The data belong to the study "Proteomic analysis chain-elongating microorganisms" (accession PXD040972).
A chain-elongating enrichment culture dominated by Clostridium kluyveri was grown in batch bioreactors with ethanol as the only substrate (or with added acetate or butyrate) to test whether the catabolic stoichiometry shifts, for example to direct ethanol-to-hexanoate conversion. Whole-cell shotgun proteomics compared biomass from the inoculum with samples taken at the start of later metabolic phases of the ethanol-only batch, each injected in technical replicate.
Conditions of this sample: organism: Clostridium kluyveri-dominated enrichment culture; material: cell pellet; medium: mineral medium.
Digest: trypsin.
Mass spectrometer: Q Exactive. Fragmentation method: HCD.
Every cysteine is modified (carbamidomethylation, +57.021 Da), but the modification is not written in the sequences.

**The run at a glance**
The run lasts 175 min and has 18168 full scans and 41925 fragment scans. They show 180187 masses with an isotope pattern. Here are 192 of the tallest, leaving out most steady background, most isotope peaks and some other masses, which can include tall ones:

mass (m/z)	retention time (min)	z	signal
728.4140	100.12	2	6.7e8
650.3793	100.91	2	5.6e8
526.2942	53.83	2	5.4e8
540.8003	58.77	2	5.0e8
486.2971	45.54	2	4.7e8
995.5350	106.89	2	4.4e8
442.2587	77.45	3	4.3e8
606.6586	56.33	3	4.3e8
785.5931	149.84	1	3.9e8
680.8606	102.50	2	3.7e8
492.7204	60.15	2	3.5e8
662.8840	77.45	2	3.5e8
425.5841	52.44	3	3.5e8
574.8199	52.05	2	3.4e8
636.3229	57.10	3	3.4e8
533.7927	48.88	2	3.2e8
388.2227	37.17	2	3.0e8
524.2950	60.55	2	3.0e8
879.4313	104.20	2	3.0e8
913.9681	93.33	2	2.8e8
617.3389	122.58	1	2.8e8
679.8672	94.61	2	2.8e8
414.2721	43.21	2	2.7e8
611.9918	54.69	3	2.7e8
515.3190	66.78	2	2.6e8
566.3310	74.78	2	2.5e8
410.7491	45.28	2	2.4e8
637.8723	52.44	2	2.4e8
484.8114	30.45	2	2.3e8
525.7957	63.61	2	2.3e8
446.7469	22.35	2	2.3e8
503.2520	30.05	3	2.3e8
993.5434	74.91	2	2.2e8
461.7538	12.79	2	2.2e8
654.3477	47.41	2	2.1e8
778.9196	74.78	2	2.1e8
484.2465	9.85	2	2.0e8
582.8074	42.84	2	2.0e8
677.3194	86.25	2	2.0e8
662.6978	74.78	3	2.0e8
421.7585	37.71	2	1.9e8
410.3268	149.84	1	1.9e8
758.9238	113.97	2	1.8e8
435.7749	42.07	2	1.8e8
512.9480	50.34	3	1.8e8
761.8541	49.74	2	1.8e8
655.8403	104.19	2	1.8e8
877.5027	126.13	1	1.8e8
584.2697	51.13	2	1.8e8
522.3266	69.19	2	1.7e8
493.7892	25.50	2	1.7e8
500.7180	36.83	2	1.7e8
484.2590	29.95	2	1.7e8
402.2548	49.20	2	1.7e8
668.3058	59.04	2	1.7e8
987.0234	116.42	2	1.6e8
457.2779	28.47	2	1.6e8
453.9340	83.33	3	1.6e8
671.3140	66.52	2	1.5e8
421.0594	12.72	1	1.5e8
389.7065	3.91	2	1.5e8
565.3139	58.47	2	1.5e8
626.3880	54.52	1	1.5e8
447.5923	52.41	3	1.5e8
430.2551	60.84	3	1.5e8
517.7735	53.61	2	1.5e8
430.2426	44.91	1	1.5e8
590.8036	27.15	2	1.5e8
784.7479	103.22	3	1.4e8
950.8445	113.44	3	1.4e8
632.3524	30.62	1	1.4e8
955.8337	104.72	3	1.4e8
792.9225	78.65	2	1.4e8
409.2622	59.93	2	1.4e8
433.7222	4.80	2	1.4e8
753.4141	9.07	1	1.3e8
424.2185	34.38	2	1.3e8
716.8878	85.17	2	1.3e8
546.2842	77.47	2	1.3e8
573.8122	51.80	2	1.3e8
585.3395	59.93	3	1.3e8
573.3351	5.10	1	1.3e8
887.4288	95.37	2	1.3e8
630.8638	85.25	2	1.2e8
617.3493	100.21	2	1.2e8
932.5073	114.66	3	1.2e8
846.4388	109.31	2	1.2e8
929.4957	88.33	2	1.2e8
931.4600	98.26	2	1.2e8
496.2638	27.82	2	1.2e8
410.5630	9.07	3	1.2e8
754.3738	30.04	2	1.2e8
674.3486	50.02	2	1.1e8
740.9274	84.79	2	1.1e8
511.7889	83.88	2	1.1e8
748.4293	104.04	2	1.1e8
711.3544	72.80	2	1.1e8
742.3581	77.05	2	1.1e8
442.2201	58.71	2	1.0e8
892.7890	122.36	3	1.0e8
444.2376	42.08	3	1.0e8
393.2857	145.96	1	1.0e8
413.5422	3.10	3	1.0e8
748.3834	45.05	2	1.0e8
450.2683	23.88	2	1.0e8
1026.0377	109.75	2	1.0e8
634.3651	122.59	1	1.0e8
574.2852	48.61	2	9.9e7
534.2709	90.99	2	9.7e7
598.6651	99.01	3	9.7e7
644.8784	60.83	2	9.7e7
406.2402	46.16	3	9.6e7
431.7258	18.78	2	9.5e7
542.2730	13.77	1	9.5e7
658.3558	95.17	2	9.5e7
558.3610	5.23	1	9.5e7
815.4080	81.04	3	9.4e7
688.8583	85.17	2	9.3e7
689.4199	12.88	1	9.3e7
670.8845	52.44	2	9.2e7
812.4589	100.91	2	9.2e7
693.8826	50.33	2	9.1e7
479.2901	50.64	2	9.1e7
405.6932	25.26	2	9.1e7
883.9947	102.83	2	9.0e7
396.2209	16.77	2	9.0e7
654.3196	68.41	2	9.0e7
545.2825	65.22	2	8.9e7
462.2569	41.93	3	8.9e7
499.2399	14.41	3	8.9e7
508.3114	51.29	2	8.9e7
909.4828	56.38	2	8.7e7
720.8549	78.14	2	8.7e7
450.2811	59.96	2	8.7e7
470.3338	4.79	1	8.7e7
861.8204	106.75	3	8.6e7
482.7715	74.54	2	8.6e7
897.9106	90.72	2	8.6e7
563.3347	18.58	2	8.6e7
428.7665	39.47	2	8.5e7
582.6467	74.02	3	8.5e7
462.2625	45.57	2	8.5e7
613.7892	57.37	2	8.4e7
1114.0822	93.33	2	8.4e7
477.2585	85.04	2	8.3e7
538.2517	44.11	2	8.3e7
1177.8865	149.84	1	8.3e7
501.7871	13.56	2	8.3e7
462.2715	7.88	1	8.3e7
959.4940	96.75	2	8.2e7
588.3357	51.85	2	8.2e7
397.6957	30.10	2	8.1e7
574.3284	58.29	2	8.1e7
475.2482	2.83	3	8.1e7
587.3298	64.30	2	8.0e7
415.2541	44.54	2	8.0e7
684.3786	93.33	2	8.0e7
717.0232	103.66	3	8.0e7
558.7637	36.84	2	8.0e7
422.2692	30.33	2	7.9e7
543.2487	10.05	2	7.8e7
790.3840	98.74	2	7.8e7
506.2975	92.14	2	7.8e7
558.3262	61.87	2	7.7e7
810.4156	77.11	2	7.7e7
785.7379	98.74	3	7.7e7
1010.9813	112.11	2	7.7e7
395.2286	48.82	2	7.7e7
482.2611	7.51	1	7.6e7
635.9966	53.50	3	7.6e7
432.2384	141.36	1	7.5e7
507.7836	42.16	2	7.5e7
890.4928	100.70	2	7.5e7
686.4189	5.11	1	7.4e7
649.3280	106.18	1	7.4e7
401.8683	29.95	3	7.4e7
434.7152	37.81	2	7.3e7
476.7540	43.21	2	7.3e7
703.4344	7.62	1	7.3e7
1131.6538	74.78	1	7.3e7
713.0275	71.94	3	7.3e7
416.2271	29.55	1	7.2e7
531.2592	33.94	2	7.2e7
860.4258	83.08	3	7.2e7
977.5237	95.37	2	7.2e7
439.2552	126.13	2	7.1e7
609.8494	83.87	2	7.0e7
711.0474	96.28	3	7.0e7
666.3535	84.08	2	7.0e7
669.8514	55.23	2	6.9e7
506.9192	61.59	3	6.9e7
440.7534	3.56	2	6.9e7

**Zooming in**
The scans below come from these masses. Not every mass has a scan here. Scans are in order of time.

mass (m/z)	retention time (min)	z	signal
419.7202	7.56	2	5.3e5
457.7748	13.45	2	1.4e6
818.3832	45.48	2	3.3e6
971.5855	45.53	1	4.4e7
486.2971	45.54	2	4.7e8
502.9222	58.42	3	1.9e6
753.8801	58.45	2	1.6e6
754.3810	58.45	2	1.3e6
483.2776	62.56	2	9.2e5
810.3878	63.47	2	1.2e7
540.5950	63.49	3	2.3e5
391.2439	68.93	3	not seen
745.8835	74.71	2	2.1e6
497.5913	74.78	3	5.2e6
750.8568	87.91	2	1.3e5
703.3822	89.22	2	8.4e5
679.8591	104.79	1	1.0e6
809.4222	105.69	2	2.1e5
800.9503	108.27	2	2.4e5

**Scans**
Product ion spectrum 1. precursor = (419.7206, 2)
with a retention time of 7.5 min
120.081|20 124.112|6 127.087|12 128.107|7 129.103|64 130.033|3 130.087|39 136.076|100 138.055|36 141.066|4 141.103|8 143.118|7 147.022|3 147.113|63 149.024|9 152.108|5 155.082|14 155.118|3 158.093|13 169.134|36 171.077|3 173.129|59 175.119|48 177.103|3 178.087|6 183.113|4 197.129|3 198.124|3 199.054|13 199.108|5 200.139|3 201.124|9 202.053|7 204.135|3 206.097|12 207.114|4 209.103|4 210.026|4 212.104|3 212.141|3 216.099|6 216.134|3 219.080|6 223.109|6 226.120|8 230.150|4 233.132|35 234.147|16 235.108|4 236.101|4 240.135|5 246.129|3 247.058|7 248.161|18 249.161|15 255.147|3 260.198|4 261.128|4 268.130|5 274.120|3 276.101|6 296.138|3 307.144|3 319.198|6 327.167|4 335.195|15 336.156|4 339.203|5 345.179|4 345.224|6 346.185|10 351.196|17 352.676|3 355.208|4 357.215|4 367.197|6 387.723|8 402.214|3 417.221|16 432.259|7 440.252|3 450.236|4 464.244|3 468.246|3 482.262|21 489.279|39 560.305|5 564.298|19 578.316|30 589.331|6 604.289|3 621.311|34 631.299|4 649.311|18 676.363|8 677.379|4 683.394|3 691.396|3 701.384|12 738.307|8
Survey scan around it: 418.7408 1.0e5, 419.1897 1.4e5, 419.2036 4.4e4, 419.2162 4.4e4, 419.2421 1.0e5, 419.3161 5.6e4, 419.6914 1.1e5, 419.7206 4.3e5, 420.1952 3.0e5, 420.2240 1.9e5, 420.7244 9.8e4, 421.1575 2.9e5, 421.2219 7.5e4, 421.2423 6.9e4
Hits:
1. M[Oxidation]IGSVTSK (0.98)
Annotation: y1-H2O = 129.10 | y1 = 147.11 | y1-NH3 = 130.09 | a2 = 233.13 | y6 = 578.32 | y2 = 234.15 | y3 = 335.20 | prec-CH4SO++ = 387.72 | y6-H2O = 560.31 | b2 = 261.13 | y7 = 691.40 | b2-CH4SO = 197.13 | b5-CH4SO = 440.25 | y2-H2O = 216.13

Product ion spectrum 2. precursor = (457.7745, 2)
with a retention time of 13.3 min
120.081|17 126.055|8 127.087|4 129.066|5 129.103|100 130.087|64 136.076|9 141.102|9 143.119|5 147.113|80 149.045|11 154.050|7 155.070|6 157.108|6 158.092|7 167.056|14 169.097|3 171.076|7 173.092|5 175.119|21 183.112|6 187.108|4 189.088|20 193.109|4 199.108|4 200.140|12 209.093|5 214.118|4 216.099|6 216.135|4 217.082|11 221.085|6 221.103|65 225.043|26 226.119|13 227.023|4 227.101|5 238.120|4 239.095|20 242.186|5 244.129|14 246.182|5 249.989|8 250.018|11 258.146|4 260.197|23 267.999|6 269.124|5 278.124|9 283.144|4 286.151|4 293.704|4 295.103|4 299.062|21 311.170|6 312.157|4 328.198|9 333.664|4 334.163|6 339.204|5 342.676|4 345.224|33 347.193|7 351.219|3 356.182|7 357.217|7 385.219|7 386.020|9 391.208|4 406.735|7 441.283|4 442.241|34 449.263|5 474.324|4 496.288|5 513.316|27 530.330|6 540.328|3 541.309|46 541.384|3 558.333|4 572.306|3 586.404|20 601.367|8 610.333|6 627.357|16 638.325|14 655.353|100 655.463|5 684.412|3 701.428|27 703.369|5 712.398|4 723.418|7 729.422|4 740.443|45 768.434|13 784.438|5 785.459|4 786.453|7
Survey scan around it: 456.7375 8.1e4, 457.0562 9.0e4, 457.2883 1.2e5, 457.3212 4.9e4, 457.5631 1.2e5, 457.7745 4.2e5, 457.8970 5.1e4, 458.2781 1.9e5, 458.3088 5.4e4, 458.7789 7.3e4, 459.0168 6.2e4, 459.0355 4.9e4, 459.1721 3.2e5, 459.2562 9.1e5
Hits:
1. REVGVNLK (0.99)
Annotation: y1-H2O = 129.10 | b6 = 655.35 | y1 = 147.11 | y1-NH3 = 130.09 | b5 = 541.31 | a7 = 740.44 | b4 = 442.24 | a5 = 513.32 | y2 = 260.20 | a6 = 627.36 | b6-NH3 = 638.33 | b7 = 768.43 | y3-NH3 = 357.22 | b3 = 385.22 | y5 = 530.33 | prec-NH3++ = 449.26 | b2-NH3 = 269.12 | y2-H2O = 242.19 | b2 = 286.15

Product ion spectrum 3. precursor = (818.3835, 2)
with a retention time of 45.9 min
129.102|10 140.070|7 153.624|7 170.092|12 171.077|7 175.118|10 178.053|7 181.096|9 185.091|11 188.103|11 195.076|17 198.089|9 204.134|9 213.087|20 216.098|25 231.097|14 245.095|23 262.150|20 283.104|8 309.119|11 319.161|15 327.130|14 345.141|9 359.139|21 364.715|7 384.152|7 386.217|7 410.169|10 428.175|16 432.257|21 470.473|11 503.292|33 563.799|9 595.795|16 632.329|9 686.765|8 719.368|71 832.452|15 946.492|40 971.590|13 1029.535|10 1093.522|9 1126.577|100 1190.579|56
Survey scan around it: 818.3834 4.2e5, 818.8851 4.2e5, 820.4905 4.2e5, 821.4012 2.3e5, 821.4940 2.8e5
Hits:
1. ETNTPM[Oxidation]NISEAGISR (0.99)
Annotation: y11-CH4SO = 1126.58 | y7 = 719.37 | y11 = 1190.58 | y9 = 946.49 | y5 = 503.29 | int. TN = 216.10 | int. PM[Oxidation] = 245.10 | y4 = 432.26 | int. PM[Oxidation]N = 359.14 | b2-H2O = 213.09 | y2 = 262.15 | b4-H2O = 428.18 | y11++ = 595.80 | y8 = 832.45 | b2 = 231.10 | b3-H2O = 327.13 | int. TN-CO = 188.10 | y1 = 175.12 | y10-CH4SO = 1029.54 | b3 = 345.14 | y10 = 1093.52 | y6 = 632.33 | y11-CH4SO++ = 563.80 | int. TN-H2O = 198.09

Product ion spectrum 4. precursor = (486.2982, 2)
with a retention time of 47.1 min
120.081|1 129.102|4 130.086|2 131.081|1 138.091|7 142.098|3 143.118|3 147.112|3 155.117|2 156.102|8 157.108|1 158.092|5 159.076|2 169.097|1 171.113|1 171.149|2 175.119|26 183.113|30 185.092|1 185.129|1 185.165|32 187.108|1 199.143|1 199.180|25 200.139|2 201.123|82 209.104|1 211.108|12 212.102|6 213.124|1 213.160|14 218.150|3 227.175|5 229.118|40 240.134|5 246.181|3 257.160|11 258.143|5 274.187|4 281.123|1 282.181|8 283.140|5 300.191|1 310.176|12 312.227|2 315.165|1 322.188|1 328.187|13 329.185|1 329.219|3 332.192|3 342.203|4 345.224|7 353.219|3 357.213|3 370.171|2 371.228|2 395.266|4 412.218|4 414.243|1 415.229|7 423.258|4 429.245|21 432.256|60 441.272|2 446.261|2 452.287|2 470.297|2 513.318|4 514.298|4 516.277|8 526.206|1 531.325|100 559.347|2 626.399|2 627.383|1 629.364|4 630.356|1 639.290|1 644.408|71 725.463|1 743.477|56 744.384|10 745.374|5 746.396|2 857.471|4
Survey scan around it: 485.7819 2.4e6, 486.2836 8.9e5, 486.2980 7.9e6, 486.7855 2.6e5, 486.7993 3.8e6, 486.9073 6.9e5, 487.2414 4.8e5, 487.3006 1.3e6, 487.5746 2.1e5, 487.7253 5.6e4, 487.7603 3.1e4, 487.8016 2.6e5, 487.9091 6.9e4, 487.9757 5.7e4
Hits:
1. EVVIVSAVR (0.99)
Annotation: y5 = 531.33 | a2 = 201.12 | y6 = 644.41 | y4 = 432.26 | y7 = 743.48 | b2 = 229.12 | int. VI-CO = 185.17 | y1 = 175.12 | int. VI = 213.16 | b3 = 328.19 | b2-H2O = 211.11 | b3-H2O = 310.18 | y2-NH3 = 257.16 | y4-NH3 = 415.23 | y3 = 345.22 | int. VSA-H2O = 240.13 | int. VSA = 258.14 | y1-NH3 = 158.09 | y5-NH3 = 514.30 | y2 = 274.19 | b4-H2O = 423.26 | y5-H2O = 513.32 | int. VSAV = 357.21 | int. AV-CO = 143.12 | int. VV-CO = 171.15 | int. SA = 159.08 | y6-H2O = 626.40 | int. IVSA = 371.23 | b4 = 441.27 | int. VVI = 312.23 | int. AV = 171.11 | int. VS = 187.11 | a3 = 300.19 | y7-H2O = 725.46 | int. VV = 199.14 | int. SA-CO = 131.08 | int. VS-H2O = 169.10 | y4-H2O = 414.24 | y1-H2O = 157.11

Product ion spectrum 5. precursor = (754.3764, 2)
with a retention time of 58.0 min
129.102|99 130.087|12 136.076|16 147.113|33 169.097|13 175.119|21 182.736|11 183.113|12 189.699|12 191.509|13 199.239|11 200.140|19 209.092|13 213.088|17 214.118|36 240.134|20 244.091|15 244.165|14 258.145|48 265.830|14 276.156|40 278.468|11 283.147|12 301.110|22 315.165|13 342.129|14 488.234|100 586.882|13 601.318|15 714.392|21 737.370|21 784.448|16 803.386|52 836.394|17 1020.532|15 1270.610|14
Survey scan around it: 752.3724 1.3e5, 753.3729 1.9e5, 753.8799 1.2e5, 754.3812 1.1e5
Hits:
1. KADMVM[Oxidation]TLIPDEK picked at isotope +1 (0.55)
2. KADM[Oxidation]VMTLIPDEK picked at isotope +1 (0.35)
Positional isomers that this scan does not fully resolve.
Annotation, assuming the first: y4 = 488.23 | y1-H2O = 129.10 | y2-H2O = 258.15 | y2 = 276.16 | y1 = 147.11 | y6 = 714.39 | b2 = 200.14 | y5 = 601.32 | int. PDE = 342.13 | b3 = 315.17 | b2-NH3 = 183.11 | y1-NH3 = 130.09

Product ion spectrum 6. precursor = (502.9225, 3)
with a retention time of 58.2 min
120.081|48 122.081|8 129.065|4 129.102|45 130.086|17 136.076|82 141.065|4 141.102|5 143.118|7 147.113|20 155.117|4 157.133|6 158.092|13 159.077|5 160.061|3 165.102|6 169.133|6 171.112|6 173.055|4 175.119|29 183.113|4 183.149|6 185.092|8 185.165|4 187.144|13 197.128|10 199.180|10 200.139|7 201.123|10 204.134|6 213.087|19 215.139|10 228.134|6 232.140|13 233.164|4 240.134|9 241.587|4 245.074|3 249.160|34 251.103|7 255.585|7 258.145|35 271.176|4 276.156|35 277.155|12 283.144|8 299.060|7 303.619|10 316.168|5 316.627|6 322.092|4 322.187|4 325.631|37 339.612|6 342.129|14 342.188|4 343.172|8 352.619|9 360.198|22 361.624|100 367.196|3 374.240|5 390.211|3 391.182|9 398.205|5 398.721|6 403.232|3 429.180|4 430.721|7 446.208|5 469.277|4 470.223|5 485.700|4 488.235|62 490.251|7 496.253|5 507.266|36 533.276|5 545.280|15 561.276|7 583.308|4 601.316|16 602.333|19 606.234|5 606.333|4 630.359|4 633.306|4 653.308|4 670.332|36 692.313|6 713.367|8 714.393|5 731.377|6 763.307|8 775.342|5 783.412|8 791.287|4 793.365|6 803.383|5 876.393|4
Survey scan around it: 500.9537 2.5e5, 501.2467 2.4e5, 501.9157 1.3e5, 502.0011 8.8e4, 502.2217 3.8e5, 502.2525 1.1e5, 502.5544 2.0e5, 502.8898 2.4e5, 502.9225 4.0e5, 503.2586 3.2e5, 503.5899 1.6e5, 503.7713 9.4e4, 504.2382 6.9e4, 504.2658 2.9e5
Hits:
1. KADMVM[Oxidation]TLIPDEK (0.99)
Annotation: y4 = 488.24 | y1-H2O = 129.10 | y2-H2O = 258.15 | y2 = 276.16 | y1 = 147.11 | y1-NH3 = 130.09 | y5 = 601.32 | b5 = 545.28 | int. PDE = 342.13 | y3 = 391.18 | b2 = 200.14 | b6 = 692.31 | b7 = 793.37 | y6 = 714.39 | b7-H2O = 775.34 | y4-H2O = 470.22 | y10+++ = 398.21 | b4 = 446.21 | b2-NH3 = 183.11 | y5-H2O = 583.31 | b4-NH3 = 429.18

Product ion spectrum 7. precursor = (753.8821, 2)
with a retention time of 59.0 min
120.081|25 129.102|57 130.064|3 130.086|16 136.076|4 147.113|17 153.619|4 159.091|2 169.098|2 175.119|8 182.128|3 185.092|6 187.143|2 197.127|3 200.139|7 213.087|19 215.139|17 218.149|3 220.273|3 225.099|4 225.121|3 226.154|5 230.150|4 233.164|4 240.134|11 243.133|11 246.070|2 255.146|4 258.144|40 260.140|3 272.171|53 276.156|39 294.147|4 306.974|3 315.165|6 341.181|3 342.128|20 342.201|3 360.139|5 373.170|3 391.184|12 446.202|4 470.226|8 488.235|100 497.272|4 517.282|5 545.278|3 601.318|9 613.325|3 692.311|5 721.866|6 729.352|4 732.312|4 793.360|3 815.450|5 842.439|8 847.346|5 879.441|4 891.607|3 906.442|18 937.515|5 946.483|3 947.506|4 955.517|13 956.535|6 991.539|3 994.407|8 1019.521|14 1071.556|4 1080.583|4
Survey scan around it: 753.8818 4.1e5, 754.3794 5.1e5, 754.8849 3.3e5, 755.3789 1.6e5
The same neutral mass as scan 6, in a different charge state. The peaks in common include scan 6's b5, b6, b7, y1, y2, y3, y4 and y5.
Hits:
1. KADMVM[Oxidation]TLIPDEK (0.90)
2. KADM[Oxidation]VMTLIPDEK (0.10)
Positional isomers that this scan does not fully resolve.
Annotation, assuming the first: y4 = 488.24 | y1-H2O = 129.10 | y2-H2O = 258.14 | y2 = 276.16 | int. PDE = 342.13 | int. PD = 213.09 | b8 = 906.44 | y1 = 147.11 | int. TL = 215.14 | y1-NH3 = 130.09 | b9 = 1019.52 | y3 = 391.18 | y5 = 601.32 | b8-CH4SO = 842.44 | y4-H2O = 470.23 | b2 = 200.14 | int. PD-CO = 185.09 | b3 = 315.17 | b6 = 692.31 | y7 = 815.45 | a5 = 517.28 | b4 = 446.20 | int. TL-H2O = 197.13 | b5 = 545.28 | y3-H2O = 373.17 | b2-H2O = 182.13 | b7 = 793.36 | int. TL-CO = 187.14

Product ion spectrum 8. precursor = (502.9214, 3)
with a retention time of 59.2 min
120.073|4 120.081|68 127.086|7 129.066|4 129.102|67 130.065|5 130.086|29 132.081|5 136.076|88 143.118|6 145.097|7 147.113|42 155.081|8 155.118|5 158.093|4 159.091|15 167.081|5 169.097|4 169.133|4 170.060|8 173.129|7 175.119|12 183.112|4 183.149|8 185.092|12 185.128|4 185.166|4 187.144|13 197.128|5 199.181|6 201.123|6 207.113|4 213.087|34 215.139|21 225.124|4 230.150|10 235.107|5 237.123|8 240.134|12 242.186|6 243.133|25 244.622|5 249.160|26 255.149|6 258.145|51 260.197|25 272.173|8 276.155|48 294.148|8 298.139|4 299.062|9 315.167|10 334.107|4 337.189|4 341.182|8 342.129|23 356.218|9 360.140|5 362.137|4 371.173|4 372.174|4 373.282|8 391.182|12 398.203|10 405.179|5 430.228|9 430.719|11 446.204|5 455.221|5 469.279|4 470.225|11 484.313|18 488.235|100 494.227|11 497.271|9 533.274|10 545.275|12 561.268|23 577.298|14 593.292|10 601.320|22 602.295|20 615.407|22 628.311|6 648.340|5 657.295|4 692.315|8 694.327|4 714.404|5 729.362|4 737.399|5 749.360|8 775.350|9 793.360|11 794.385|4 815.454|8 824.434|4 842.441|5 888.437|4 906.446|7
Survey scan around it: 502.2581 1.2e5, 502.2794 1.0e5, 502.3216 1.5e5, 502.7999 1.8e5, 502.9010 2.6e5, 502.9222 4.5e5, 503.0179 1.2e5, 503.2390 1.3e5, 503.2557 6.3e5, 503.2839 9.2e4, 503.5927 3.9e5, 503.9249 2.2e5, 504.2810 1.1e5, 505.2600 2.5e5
The same precursor as scan 6. Shared peaks include scan 6's b7, y1, y2, y3, y4, y5, y6 and y10+++.
Hits:
1. KADMVM[Oxidation]TLIPDEK (0.95)
Annotation: y4 = 488.24 | y1-H2O = 129.10 | y2-H2O = 258.15 | y2 = 276.16 | y1 = 147.11 | y1-NH3 = 130.09 | int. PDE = 342.13 | y5 = 601.32 | b5 = 545.28 | y3 = 391.18 | b7 = 793.36 | y4-H2O = 470.23 | y10+++ = 398.20 | b3 = 315.17 | b7-H2O = 775.35 | b6 = 692.32 | y7 = 815.45 | b8 = 906.45 | b6-CH4SO = 628.31 | y2-NH3++ = 130.07 | b4 = 446.20 | y6 = 714.40 | b8-CH4SO = 842.44 | y4++ = 244.62 | b7-CH4SO = 729.36 | b2-NH3 = 183.11 | b8-H2O = 888.44 | b3-NH3 = 298.14

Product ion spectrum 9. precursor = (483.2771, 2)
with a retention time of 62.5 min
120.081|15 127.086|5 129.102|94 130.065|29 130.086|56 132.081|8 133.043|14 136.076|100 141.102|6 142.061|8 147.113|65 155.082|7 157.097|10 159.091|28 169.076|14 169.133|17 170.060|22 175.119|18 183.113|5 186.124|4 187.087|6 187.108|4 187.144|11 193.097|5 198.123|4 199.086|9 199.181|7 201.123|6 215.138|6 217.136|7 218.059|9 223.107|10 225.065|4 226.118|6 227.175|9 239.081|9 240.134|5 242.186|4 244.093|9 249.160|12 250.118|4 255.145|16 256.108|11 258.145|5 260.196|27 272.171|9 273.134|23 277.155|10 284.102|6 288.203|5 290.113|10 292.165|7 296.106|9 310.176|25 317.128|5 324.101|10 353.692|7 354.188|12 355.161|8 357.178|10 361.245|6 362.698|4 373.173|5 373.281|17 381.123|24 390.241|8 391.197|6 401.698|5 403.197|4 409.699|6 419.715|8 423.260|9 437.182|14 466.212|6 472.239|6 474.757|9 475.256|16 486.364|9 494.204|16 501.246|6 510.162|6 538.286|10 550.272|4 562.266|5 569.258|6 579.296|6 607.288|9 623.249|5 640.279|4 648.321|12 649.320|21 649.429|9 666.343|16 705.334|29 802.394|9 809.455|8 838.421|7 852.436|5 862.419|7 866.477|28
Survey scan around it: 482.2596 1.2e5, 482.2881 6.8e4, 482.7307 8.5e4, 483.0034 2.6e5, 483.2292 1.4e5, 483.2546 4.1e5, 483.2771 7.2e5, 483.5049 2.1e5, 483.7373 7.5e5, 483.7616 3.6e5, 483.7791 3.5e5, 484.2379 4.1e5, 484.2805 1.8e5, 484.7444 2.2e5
Hits:
1. VGCYILLK (0.99)
Annotation: immonium Y = 136.08 | a2 = 129.10 | y1 = 147.11 | y1-NH3 = 130.09 | y7 = 866.48 | y2 = 260.20 | int. GCY = 381.12 | y3 = 373.28 | int. GCYI = 494.20 | immonium C(cam) = 133.04 | int. CYI = 437.18 | b2 = 157.10 | y5 = 649.43 | y4 = 486.36 | int. YIL = 390.24 | y6 = 809.46 | b3 = 317.13 | y2-H2O = 242.19 | int. CYIL = 550.27

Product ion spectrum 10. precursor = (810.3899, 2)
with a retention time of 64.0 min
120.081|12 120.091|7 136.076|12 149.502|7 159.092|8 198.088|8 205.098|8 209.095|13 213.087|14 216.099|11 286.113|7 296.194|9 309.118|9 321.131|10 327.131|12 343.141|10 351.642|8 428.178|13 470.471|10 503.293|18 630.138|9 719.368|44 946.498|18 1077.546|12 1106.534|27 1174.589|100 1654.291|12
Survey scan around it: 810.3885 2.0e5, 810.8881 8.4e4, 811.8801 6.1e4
Relative to scan 3, this peptide measures about 15.99 Da lighter. The peaks in common include that scan's y5, y7 and y9. Shifted by that mass: scan 3's y10 to 1077.55, y11 to 1174.59.
Hits:
1. ETNTPMNISEAGISR (0.90)
Annotation: y11 = 1174.59 | y7 = 719.37 | y9 = 946.50 | y5 = 503.29 | b2-H2O = 213.09 | b4-H2O = 428.18 | y10 = 1077.55 | b3-H2O = 327.13 | int. TN = 216.10 | int. PMN = 343.14 | int. TN-H2O = 198.09

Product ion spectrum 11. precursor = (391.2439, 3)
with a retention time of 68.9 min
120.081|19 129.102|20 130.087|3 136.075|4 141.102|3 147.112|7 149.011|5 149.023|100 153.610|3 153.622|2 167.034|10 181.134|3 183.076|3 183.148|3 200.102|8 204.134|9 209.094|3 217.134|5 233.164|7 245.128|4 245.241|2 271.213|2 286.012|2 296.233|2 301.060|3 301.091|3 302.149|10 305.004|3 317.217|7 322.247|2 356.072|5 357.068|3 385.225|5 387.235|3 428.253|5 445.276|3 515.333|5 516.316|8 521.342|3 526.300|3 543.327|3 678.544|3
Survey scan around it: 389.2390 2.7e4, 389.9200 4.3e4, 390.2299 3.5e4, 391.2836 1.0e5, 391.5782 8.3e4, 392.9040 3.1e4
Hits:
1. KIPFGIAQIGK (0.95)
Annotation: y1-H2O = 129.10 | immonium F = 120.08 | int. PFG = 302.15 | y2 = 204.13 | y5 = 516.32 | y1 = 147.11 | y3 = 317.22 | b8++ = 428.25 | a5 = 515.33 | y1-NH3 = 130.09 | b5-NH3 = 526.30 | b5 = 543.33 | y4 = 445.28

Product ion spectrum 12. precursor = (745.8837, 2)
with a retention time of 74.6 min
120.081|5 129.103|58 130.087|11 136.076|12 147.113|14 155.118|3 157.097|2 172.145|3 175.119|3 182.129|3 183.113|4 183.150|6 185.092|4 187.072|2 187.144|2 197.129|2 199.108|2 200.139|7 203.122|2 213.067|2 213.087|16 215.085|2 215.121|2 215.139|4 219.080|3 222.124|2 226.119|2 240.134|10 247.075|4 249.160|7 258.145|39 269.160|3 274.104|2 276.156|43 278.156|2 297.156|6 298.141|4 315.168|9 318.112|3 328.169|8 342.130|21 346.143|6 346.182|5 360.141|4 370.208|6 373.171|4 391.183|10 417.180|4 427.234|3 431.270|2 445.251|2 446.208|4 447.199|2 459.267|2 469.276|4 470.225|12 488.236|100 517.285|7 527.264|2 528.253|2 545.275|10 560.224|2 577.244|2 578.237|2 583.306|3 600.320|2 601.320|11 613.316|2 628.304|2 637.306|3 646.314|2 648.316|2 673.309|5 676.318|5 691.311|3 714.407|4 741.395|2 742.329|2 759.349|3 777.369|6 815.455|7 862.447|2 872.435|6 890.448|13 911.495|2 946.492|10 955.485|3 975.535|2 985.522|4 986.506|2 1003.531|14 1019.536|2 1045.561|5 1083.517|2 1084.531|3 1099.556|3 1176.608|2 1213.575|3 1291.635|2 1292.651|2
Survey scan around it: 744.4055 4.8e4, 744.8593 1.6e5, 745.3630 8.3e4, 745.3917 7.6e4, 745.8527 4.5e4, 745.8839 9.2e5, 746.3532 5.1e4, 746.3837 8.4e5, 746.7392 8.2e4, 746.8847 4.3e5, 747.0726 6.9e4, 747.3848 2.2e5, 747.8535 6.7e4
Relative to scan 8, the neutral mass is about 15.99 Da lighter. Recurring here: scan 8's b5, y1, y2, y3, y4, y5, y6 and y7. Shifted by that mass: scan 8's b6 to 676.32, b7 to 777.37, b8 to 890.45.
Hits:
1. KADMVMTLIPDEK (0.99)
Annotation: y4 = 488.24 | y1-H2O = 129.10 | y2 = 276.16 | y2-H2O = 258.15 | int. PDE = 342.13 | int. PD = 213.09 | y1 = 147.11 | b9 = 1003.53 | b8 = 890.45 | y4-H2O = 470.23 | y5 = 601.32 | y1-NH3 = 130.09 | y3 = 391.18 | y8 = 946.49 | b5 = 545.28 | b3 = 315.17 | int. MTL-H2O = 328.17 | b2 = 200.14 | y7 = 815.46 | a5 = 517.29 | b3-H2O = 297.16 | int. DMV = 346.14 | b7 = 777.37 | b8-H2O = 872.44 | int. MTL = 346.18 | b6 = 676.32 | y9 = 1045.56 | int. PD-CO = 185.09 | b4 = 446.21 | int. DM = 247.08 | b3-NH3 = 298.14 | b9-H2O = 985.52 | y3-H2O = 373.17 | int. ADMV = 417.18 | int. TL = 215.14 | y6 = 714.41 | b2-NH3 = 183.11 | int. ADM = 318.11 | int. DM-CO = 219.08 | a2 = 172.15 | y5-H2O = 583.31 | b7-H2O = 759.35 | y11-H2O++ = 637.31 | b2-H2O = 182.13 | int. VMTL = 445.25 | y11++ = 646.31 | int. TL-CO = 187.14 | b5-NH3 = 528.25 | y11 = 1291.64 | y10 = 1176.61 | a9 = 975.54 | int. TL-H2O = 197.13 | b9-NH3 = 986.51 | int. AD = 187.07 | int. MTLI = 459.27 | b5-H2O = 527.26

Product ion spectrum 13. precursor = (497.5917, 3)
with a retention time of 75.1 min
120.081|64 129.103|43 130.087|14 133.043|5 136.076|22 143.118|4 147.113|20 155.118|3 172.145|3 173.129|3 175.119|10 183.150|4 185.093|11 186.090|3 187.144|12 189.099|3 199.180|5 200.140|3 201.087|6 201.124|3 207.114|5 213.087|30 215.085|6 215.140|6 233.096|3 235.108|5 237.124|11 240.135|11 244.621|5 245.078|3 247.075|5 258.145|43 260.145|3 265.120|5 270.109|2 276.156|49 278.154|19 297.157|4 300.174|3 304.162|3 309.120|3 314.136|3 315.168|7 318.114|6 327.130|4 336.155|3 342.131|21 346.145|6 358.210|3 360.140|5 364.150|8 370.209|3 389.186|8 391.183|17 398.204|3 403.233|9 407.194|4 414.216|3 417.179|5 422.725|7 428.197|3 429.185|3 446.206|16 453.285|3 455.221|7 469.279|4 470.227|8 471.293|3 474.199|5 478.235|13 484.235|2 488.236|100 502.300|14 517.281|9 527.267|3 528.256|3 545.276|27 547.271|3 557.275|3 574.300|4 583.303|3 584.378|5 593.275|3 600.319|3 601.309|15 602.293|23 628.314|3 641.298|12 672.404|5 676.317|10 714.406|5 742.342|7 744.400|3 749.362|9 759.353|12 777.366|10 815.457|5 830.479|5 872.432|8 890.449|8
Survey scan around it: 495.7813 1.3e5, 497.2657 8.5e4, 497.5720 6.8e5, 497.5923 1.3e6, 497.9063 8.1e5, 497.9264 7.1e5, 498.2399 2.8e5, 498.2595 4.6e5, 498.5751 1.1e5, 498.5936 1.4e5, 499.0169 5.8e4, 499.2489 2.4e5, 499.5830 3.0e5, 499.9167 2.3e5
The same neutral mass as scan 12, at another charge and at about the same time. Recurring here: that scan's b7, b8, y1, y2, y3, y4, y6 and y7.
Hits:
1. KADMVMTLIPDEK (0.99)
Annotation: y4 = 488.24 | y2 = 276.16 | y1-H2O = 129.10 | y2-H2O = 258.15 | int. PD = 213.09 | b5 = 545.28 | int. PDE = 342.13 | y1 = 147.11 | y3 = 391.18 | b4 = 446.21 | y1-NH3 = 130.09 | int. TL-CO = 187.14 | b7-H2O = 759.35 | int. PD-CO = 185.09 | b6 = 676.32 | b7 = 777.37 | a5 = 517.28 | b7++ = 389.19 | y4-H2O = 470.23 | b8 = 890.45 | b8-H2O = 872.43 | b3 = 315.17 | int. MT-H2O = 215.09 | int. DMV = 346.15 | int. TL = 215.14 | int. ADM = 318.11 | y7 = 815.46 | y4++ = 244.62 | int. ADMV = 417.18 | y6 = 714.41 | int. DM = 247.08 | b3-H2O = 297.16 | b4-H2O = 428.20 | int. MT = 233.10 | b4-NH3 = 429.19 | int. DE = 245.08 | b2 = 200.14 | a2 = 172.15 | b5-H2O = 527.27

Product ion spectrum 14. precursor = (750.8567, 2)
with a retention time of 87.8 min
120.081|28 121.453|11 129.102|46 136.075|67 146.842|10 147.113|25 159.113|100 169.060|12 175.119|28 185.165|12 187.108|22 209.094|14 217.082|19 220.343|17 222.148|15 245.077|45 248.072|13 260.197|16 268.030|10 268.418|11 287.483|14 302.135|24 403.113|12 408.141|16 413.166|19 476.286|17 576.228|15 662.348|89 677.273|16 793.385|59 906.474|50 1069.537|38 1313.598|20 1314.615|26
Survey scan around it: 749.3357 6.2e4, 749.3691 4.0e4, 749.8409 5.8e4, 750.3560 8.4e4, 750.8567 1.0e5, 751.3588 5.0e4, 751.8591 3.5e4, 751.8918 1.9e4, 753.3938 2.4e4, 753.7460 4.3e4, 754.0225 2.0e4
Hits:
1. SVDEYLMGETSLR picked at isotope +1 (0.99)
Annotation: a2 = 159.11 | y6 = 662.35 | immonium Y = 136.08 | y7 = 793.39 | y8 = 906.47 | int. DE = 245.08 | y9 = 1069.54 | y1 = 175.12 | b3 = 302.14 | b2 = 187.11 | y11 = 1313.60 | b4-H2O = 413.17 | int. DE-CO = 217.08 | y4 = 476.29 | int. DEY = 408.14 | b5-H2O = 576.23

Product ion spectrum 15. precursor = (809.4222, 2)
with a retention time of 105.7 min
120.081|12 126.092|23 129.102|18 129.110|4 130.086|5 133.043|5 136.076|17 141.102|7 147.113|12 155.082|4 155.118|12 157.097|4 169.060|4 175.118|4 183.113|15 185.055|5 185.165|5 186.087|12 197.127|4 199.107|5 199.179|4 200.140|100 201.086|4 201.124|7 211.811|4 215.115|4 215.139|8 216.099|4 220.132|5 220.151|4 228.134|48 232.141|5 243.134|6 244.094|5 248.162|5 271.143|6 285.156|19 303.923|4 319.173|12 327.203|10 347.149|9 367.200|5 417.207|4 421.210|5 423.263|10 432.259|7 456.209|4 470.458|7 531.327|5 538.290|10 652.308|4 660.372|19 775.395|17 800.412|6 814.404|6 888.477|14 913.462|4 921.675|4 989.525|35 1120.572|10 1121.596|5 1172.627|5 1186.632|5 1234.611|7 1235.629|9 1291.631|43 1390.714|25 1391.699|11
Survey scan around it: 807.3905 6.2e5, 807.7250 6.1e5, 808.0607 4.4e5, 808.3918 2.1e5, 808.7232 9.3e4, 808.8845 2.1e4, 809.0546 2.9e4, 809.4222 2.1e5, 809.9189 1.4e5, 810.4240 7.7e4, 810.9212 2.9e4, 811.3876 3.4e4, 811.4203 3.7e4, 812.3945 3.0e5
Hits:
1. NIVGNMTLDEVLSGR (0.90)
Annotation: a2 = 200.14 | b2 = 228.13 | y12 = 1291.63 | y9 = 989.53 | y13 = 1390.71 | y6 = 660.37 | int. VG-CO = 129.10 | y7 = 775.40 | int. LS-H2O = 183.11 | y8 = 888.48 | y3 = 319.17 | y10 = 1120.57 | b3 = 327.20 | int. TL = 215.14 | y4 = 432.26 | y11 = 1234.61 | int. LS = 201.12 | prec-H2O++ = 800.41 | y5 = 531.33 | y2 = 232.14 | b4-NH3 = 367.20 | int. TL-H2O = 197.13 | y1 = 175.12 | int. VG = 157.10 | y2-NH3 = 215.12

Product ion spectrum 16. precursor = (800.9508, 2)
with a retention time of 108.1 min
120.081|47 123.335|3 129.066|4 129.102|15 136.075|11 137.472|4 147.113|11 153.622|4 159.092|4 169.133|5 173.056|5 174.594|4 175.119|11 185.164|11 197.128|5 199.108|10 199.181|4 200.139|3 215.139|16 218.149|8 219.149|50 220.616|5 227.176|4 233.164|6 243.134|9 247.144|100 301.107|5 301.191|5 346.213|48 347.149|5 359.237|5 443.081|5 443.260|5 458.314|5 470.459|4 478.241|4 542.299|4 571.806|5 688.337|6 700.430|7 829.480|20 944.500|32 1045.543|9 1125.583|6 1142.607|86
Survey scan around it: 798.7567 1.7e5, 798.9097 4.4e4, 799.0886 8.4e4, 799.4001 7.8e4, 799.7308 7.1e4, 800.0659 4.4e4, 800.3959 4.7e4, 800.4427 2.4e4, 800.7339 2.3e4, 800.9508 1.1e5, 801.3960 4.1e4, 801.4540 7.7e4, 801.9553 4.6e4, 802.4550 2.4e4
Hits:
1. VFVIPTN[Deamidated]EELVIAR (0.99)
Annotation: b2 = 247.14 | y10 = 1142.61 | a2 = 219.15 | b3 = 346.21 | immonium F = 120.08 | y8 = 944.50 | y7 = 829.48 | int. EL-CO = 215.14 | y1 = 175.12 | int. PT = 199.11 | y9 = 1045.54 | int. EL = 243.13 | y6 = 700.43 | b10-H2O = 1125.58 | y10++ = 571.81 | y3 = 359.24 | y4 = 458.31

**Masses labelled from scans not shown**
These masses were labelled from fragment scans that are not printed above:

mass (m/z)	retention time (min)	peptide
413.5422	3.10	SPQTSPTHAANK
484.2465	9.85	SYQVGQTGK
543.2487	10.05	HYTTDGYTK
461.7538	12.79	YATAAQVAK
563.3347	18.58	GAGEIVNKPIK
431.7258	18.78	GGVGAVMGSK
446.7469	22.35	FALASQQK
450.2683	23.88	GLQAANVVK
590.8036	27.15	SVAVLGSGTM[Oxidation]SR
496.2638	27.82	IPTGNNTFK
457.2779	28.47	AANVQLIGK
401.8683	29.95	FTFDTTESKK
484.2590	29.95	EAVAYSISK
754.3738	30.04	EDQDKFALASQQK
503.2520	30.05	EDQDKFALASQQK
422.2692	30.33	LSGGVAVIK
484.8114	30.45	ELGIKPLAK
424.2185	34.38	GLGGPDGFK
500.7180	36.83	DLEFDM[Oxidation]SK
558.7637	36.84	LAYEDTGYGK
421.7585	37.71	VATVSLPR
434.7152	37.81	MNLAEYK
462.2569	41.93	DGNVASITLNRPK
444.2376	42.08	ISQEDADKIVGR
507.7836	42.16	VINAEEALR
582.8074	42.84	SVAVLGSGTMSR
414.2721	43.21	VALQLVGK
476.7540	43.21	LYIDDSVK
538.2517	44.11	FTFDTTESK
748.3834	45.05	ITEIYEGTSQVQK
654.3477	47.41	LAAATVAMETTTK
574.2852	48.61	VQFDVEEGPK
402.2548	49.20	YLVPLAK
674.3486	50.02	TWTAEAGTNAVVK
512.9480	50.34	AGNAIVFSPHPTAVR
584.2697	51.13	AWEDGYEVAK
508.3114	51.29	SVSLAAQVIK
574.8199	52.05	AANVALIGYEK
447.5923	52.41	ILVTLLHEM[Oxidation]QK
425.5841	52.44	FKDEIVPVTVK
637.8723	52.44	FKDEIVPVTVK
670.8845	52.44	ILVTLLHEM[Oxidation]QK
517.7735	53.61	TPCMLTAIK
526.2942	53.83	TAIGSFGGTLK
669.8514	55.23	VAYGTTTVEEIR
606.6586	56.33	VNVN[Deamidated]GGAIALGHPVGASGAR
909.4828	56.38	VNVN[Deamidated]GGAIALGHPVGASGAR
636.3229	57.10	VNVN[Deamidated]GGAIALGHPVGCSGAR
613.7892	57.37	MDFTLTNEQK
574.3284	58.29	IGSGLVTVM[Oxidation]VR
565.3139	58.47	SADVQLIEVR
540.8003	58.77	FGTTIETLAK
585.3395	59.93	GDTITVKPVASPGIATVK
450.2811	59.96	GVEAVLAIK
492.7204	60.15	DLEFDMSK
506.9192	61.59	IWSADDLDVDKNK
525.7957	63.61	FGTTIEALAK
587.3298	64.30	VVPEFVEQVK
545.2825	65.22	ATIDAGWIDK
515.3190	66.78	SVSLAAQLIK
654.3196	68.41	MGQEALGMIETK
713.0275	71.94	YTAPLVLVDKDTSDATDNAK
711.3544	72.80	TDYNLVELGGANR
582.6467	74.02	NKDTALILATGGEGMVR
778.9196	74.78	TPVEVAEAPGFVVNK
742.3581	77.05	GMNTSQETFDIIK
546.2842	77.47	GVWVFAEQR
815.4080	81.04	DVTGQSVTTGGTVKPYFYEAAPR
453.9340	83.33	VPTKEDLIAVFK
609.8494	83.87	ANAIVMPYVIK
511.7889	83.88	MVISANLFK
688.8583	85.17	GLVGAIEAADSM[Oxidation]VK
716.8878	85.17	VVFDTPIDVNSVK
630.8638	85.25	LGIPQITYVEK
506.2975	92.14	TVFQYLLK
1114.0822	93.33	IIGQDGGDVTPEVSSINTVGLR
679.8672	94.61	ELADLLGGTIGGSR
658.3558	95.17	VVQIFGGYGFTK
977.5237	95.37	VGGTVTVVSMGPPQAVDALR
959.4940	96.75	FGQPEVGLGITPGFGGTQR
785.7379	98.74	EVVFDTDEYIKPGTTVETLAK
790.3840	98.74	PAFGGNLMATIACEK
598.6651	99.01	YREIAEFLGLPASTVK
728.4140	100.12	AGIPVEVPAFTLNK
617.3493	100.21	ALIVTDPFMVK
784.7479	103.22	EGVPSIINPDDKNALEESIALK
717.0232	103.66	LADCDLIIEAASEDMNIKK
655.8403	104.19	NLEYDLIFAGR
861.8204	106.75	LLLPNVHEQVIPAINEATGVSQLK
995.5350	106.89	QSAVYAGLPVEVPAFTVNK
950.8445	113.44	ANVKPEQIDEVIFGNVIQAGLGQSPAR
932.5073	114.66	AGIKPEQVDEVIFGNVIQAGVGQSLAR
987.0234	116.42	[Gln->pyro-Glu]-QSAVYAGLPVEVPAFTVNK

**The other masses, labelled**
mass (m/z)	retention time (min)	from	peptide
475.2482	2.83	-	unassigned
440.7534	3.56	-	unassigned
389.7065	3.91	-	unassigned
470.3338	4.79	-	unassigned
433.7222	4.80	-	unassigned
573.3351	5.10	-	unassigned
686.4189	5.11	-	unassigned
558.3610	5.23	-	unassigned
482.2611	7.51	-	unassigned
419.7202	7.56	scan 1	M[Oxidation]IGSVTSK
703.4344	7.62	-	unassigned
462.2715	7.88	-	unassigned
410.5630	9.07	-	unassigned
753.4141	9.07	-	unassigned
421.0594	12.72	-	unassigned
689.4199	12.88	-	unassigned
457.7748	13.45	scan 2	REVGVNLK
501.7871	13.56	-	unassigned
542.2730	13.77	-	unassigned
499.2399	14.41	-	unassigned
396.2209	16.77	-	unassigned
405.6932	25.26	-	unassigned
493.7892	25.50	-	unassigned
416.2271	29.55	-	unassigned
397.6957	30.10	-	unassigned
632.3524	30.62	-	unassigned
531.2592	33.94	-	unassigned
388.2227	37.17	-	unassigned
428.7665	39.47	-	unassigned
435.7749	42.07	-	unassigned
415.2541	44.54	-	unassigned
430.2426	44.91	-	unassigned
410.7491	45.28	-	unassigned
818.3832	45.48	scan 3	ETNTPM[Oxidation]NISEAGISR
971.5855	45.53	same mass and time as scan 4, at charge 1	EVVIVSAVR
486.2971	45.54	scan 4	EVVIVSAVR
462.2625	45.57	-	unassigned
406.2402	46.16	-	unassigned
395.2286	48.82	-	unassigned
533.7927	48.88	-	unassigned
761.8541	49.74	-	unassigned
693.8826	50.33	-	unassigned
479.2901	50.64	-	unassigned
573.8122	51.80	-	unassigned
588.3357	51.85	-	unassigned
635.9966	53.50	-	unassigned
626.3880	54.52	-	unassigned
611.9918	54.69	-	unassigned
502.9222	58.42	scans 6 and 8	KADMVM[Oxidation]TLIPDEK
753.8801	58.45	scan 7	KADMVM[Oxidation]TLIPDEK (site uncertain)
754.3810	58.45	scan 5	KADMVM[Oxidation]TLIPDEK picked at isotope +1 (site uncertain)
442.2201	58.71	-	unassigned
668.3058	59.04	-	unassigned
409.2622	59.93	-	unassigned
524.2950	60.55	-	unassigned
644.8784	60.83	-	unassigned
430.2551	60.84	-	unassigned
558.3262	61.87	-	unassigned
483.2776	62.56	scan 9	VGCYILLK
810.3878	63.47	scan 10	ETNTPMNISEAGISR
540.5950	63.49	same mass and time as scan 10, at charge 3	ETNTPMNISEAGISR
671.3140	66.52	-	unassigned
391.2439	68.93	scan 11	KIPFGIAQIGK
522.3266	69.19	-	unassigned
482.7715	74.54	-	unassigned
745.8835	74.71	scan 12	KADMVMTLIPDEK
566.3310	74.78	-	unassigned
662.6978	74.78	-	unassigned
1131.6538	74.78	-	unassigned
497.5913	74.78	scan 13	KADMVMTLIPDEK
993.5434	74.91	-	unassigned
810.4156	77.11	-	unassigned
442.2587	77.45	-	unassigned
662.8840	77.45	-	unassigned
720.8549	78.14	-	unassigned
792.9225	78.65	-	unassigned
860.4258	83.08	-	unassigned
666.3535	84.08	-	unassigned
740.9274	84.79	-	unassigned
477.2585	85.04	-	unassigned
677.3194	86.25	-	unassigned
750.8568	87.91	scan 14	SVDEYLMGETSLR picked at isotope +1
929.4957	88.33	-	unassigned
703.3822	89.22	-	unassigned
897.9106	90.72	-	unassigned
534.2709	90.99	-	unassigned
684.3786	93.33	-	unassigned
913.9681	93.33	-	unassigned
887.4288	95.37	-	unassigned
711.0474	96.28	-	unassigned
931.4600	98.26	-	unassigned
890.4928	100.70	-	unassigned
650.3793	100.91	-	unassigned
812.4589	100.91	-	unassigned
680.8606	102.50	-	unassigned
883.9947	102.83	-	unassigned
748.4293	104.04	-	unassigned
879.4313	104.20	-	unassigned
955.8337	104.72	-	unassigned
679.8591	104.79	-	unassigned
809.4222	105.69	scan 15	NIVGNMTLDEVLSGR
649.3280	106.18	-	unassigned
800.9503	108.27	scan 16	VFVIPTN[Deamidated]EELVIAR
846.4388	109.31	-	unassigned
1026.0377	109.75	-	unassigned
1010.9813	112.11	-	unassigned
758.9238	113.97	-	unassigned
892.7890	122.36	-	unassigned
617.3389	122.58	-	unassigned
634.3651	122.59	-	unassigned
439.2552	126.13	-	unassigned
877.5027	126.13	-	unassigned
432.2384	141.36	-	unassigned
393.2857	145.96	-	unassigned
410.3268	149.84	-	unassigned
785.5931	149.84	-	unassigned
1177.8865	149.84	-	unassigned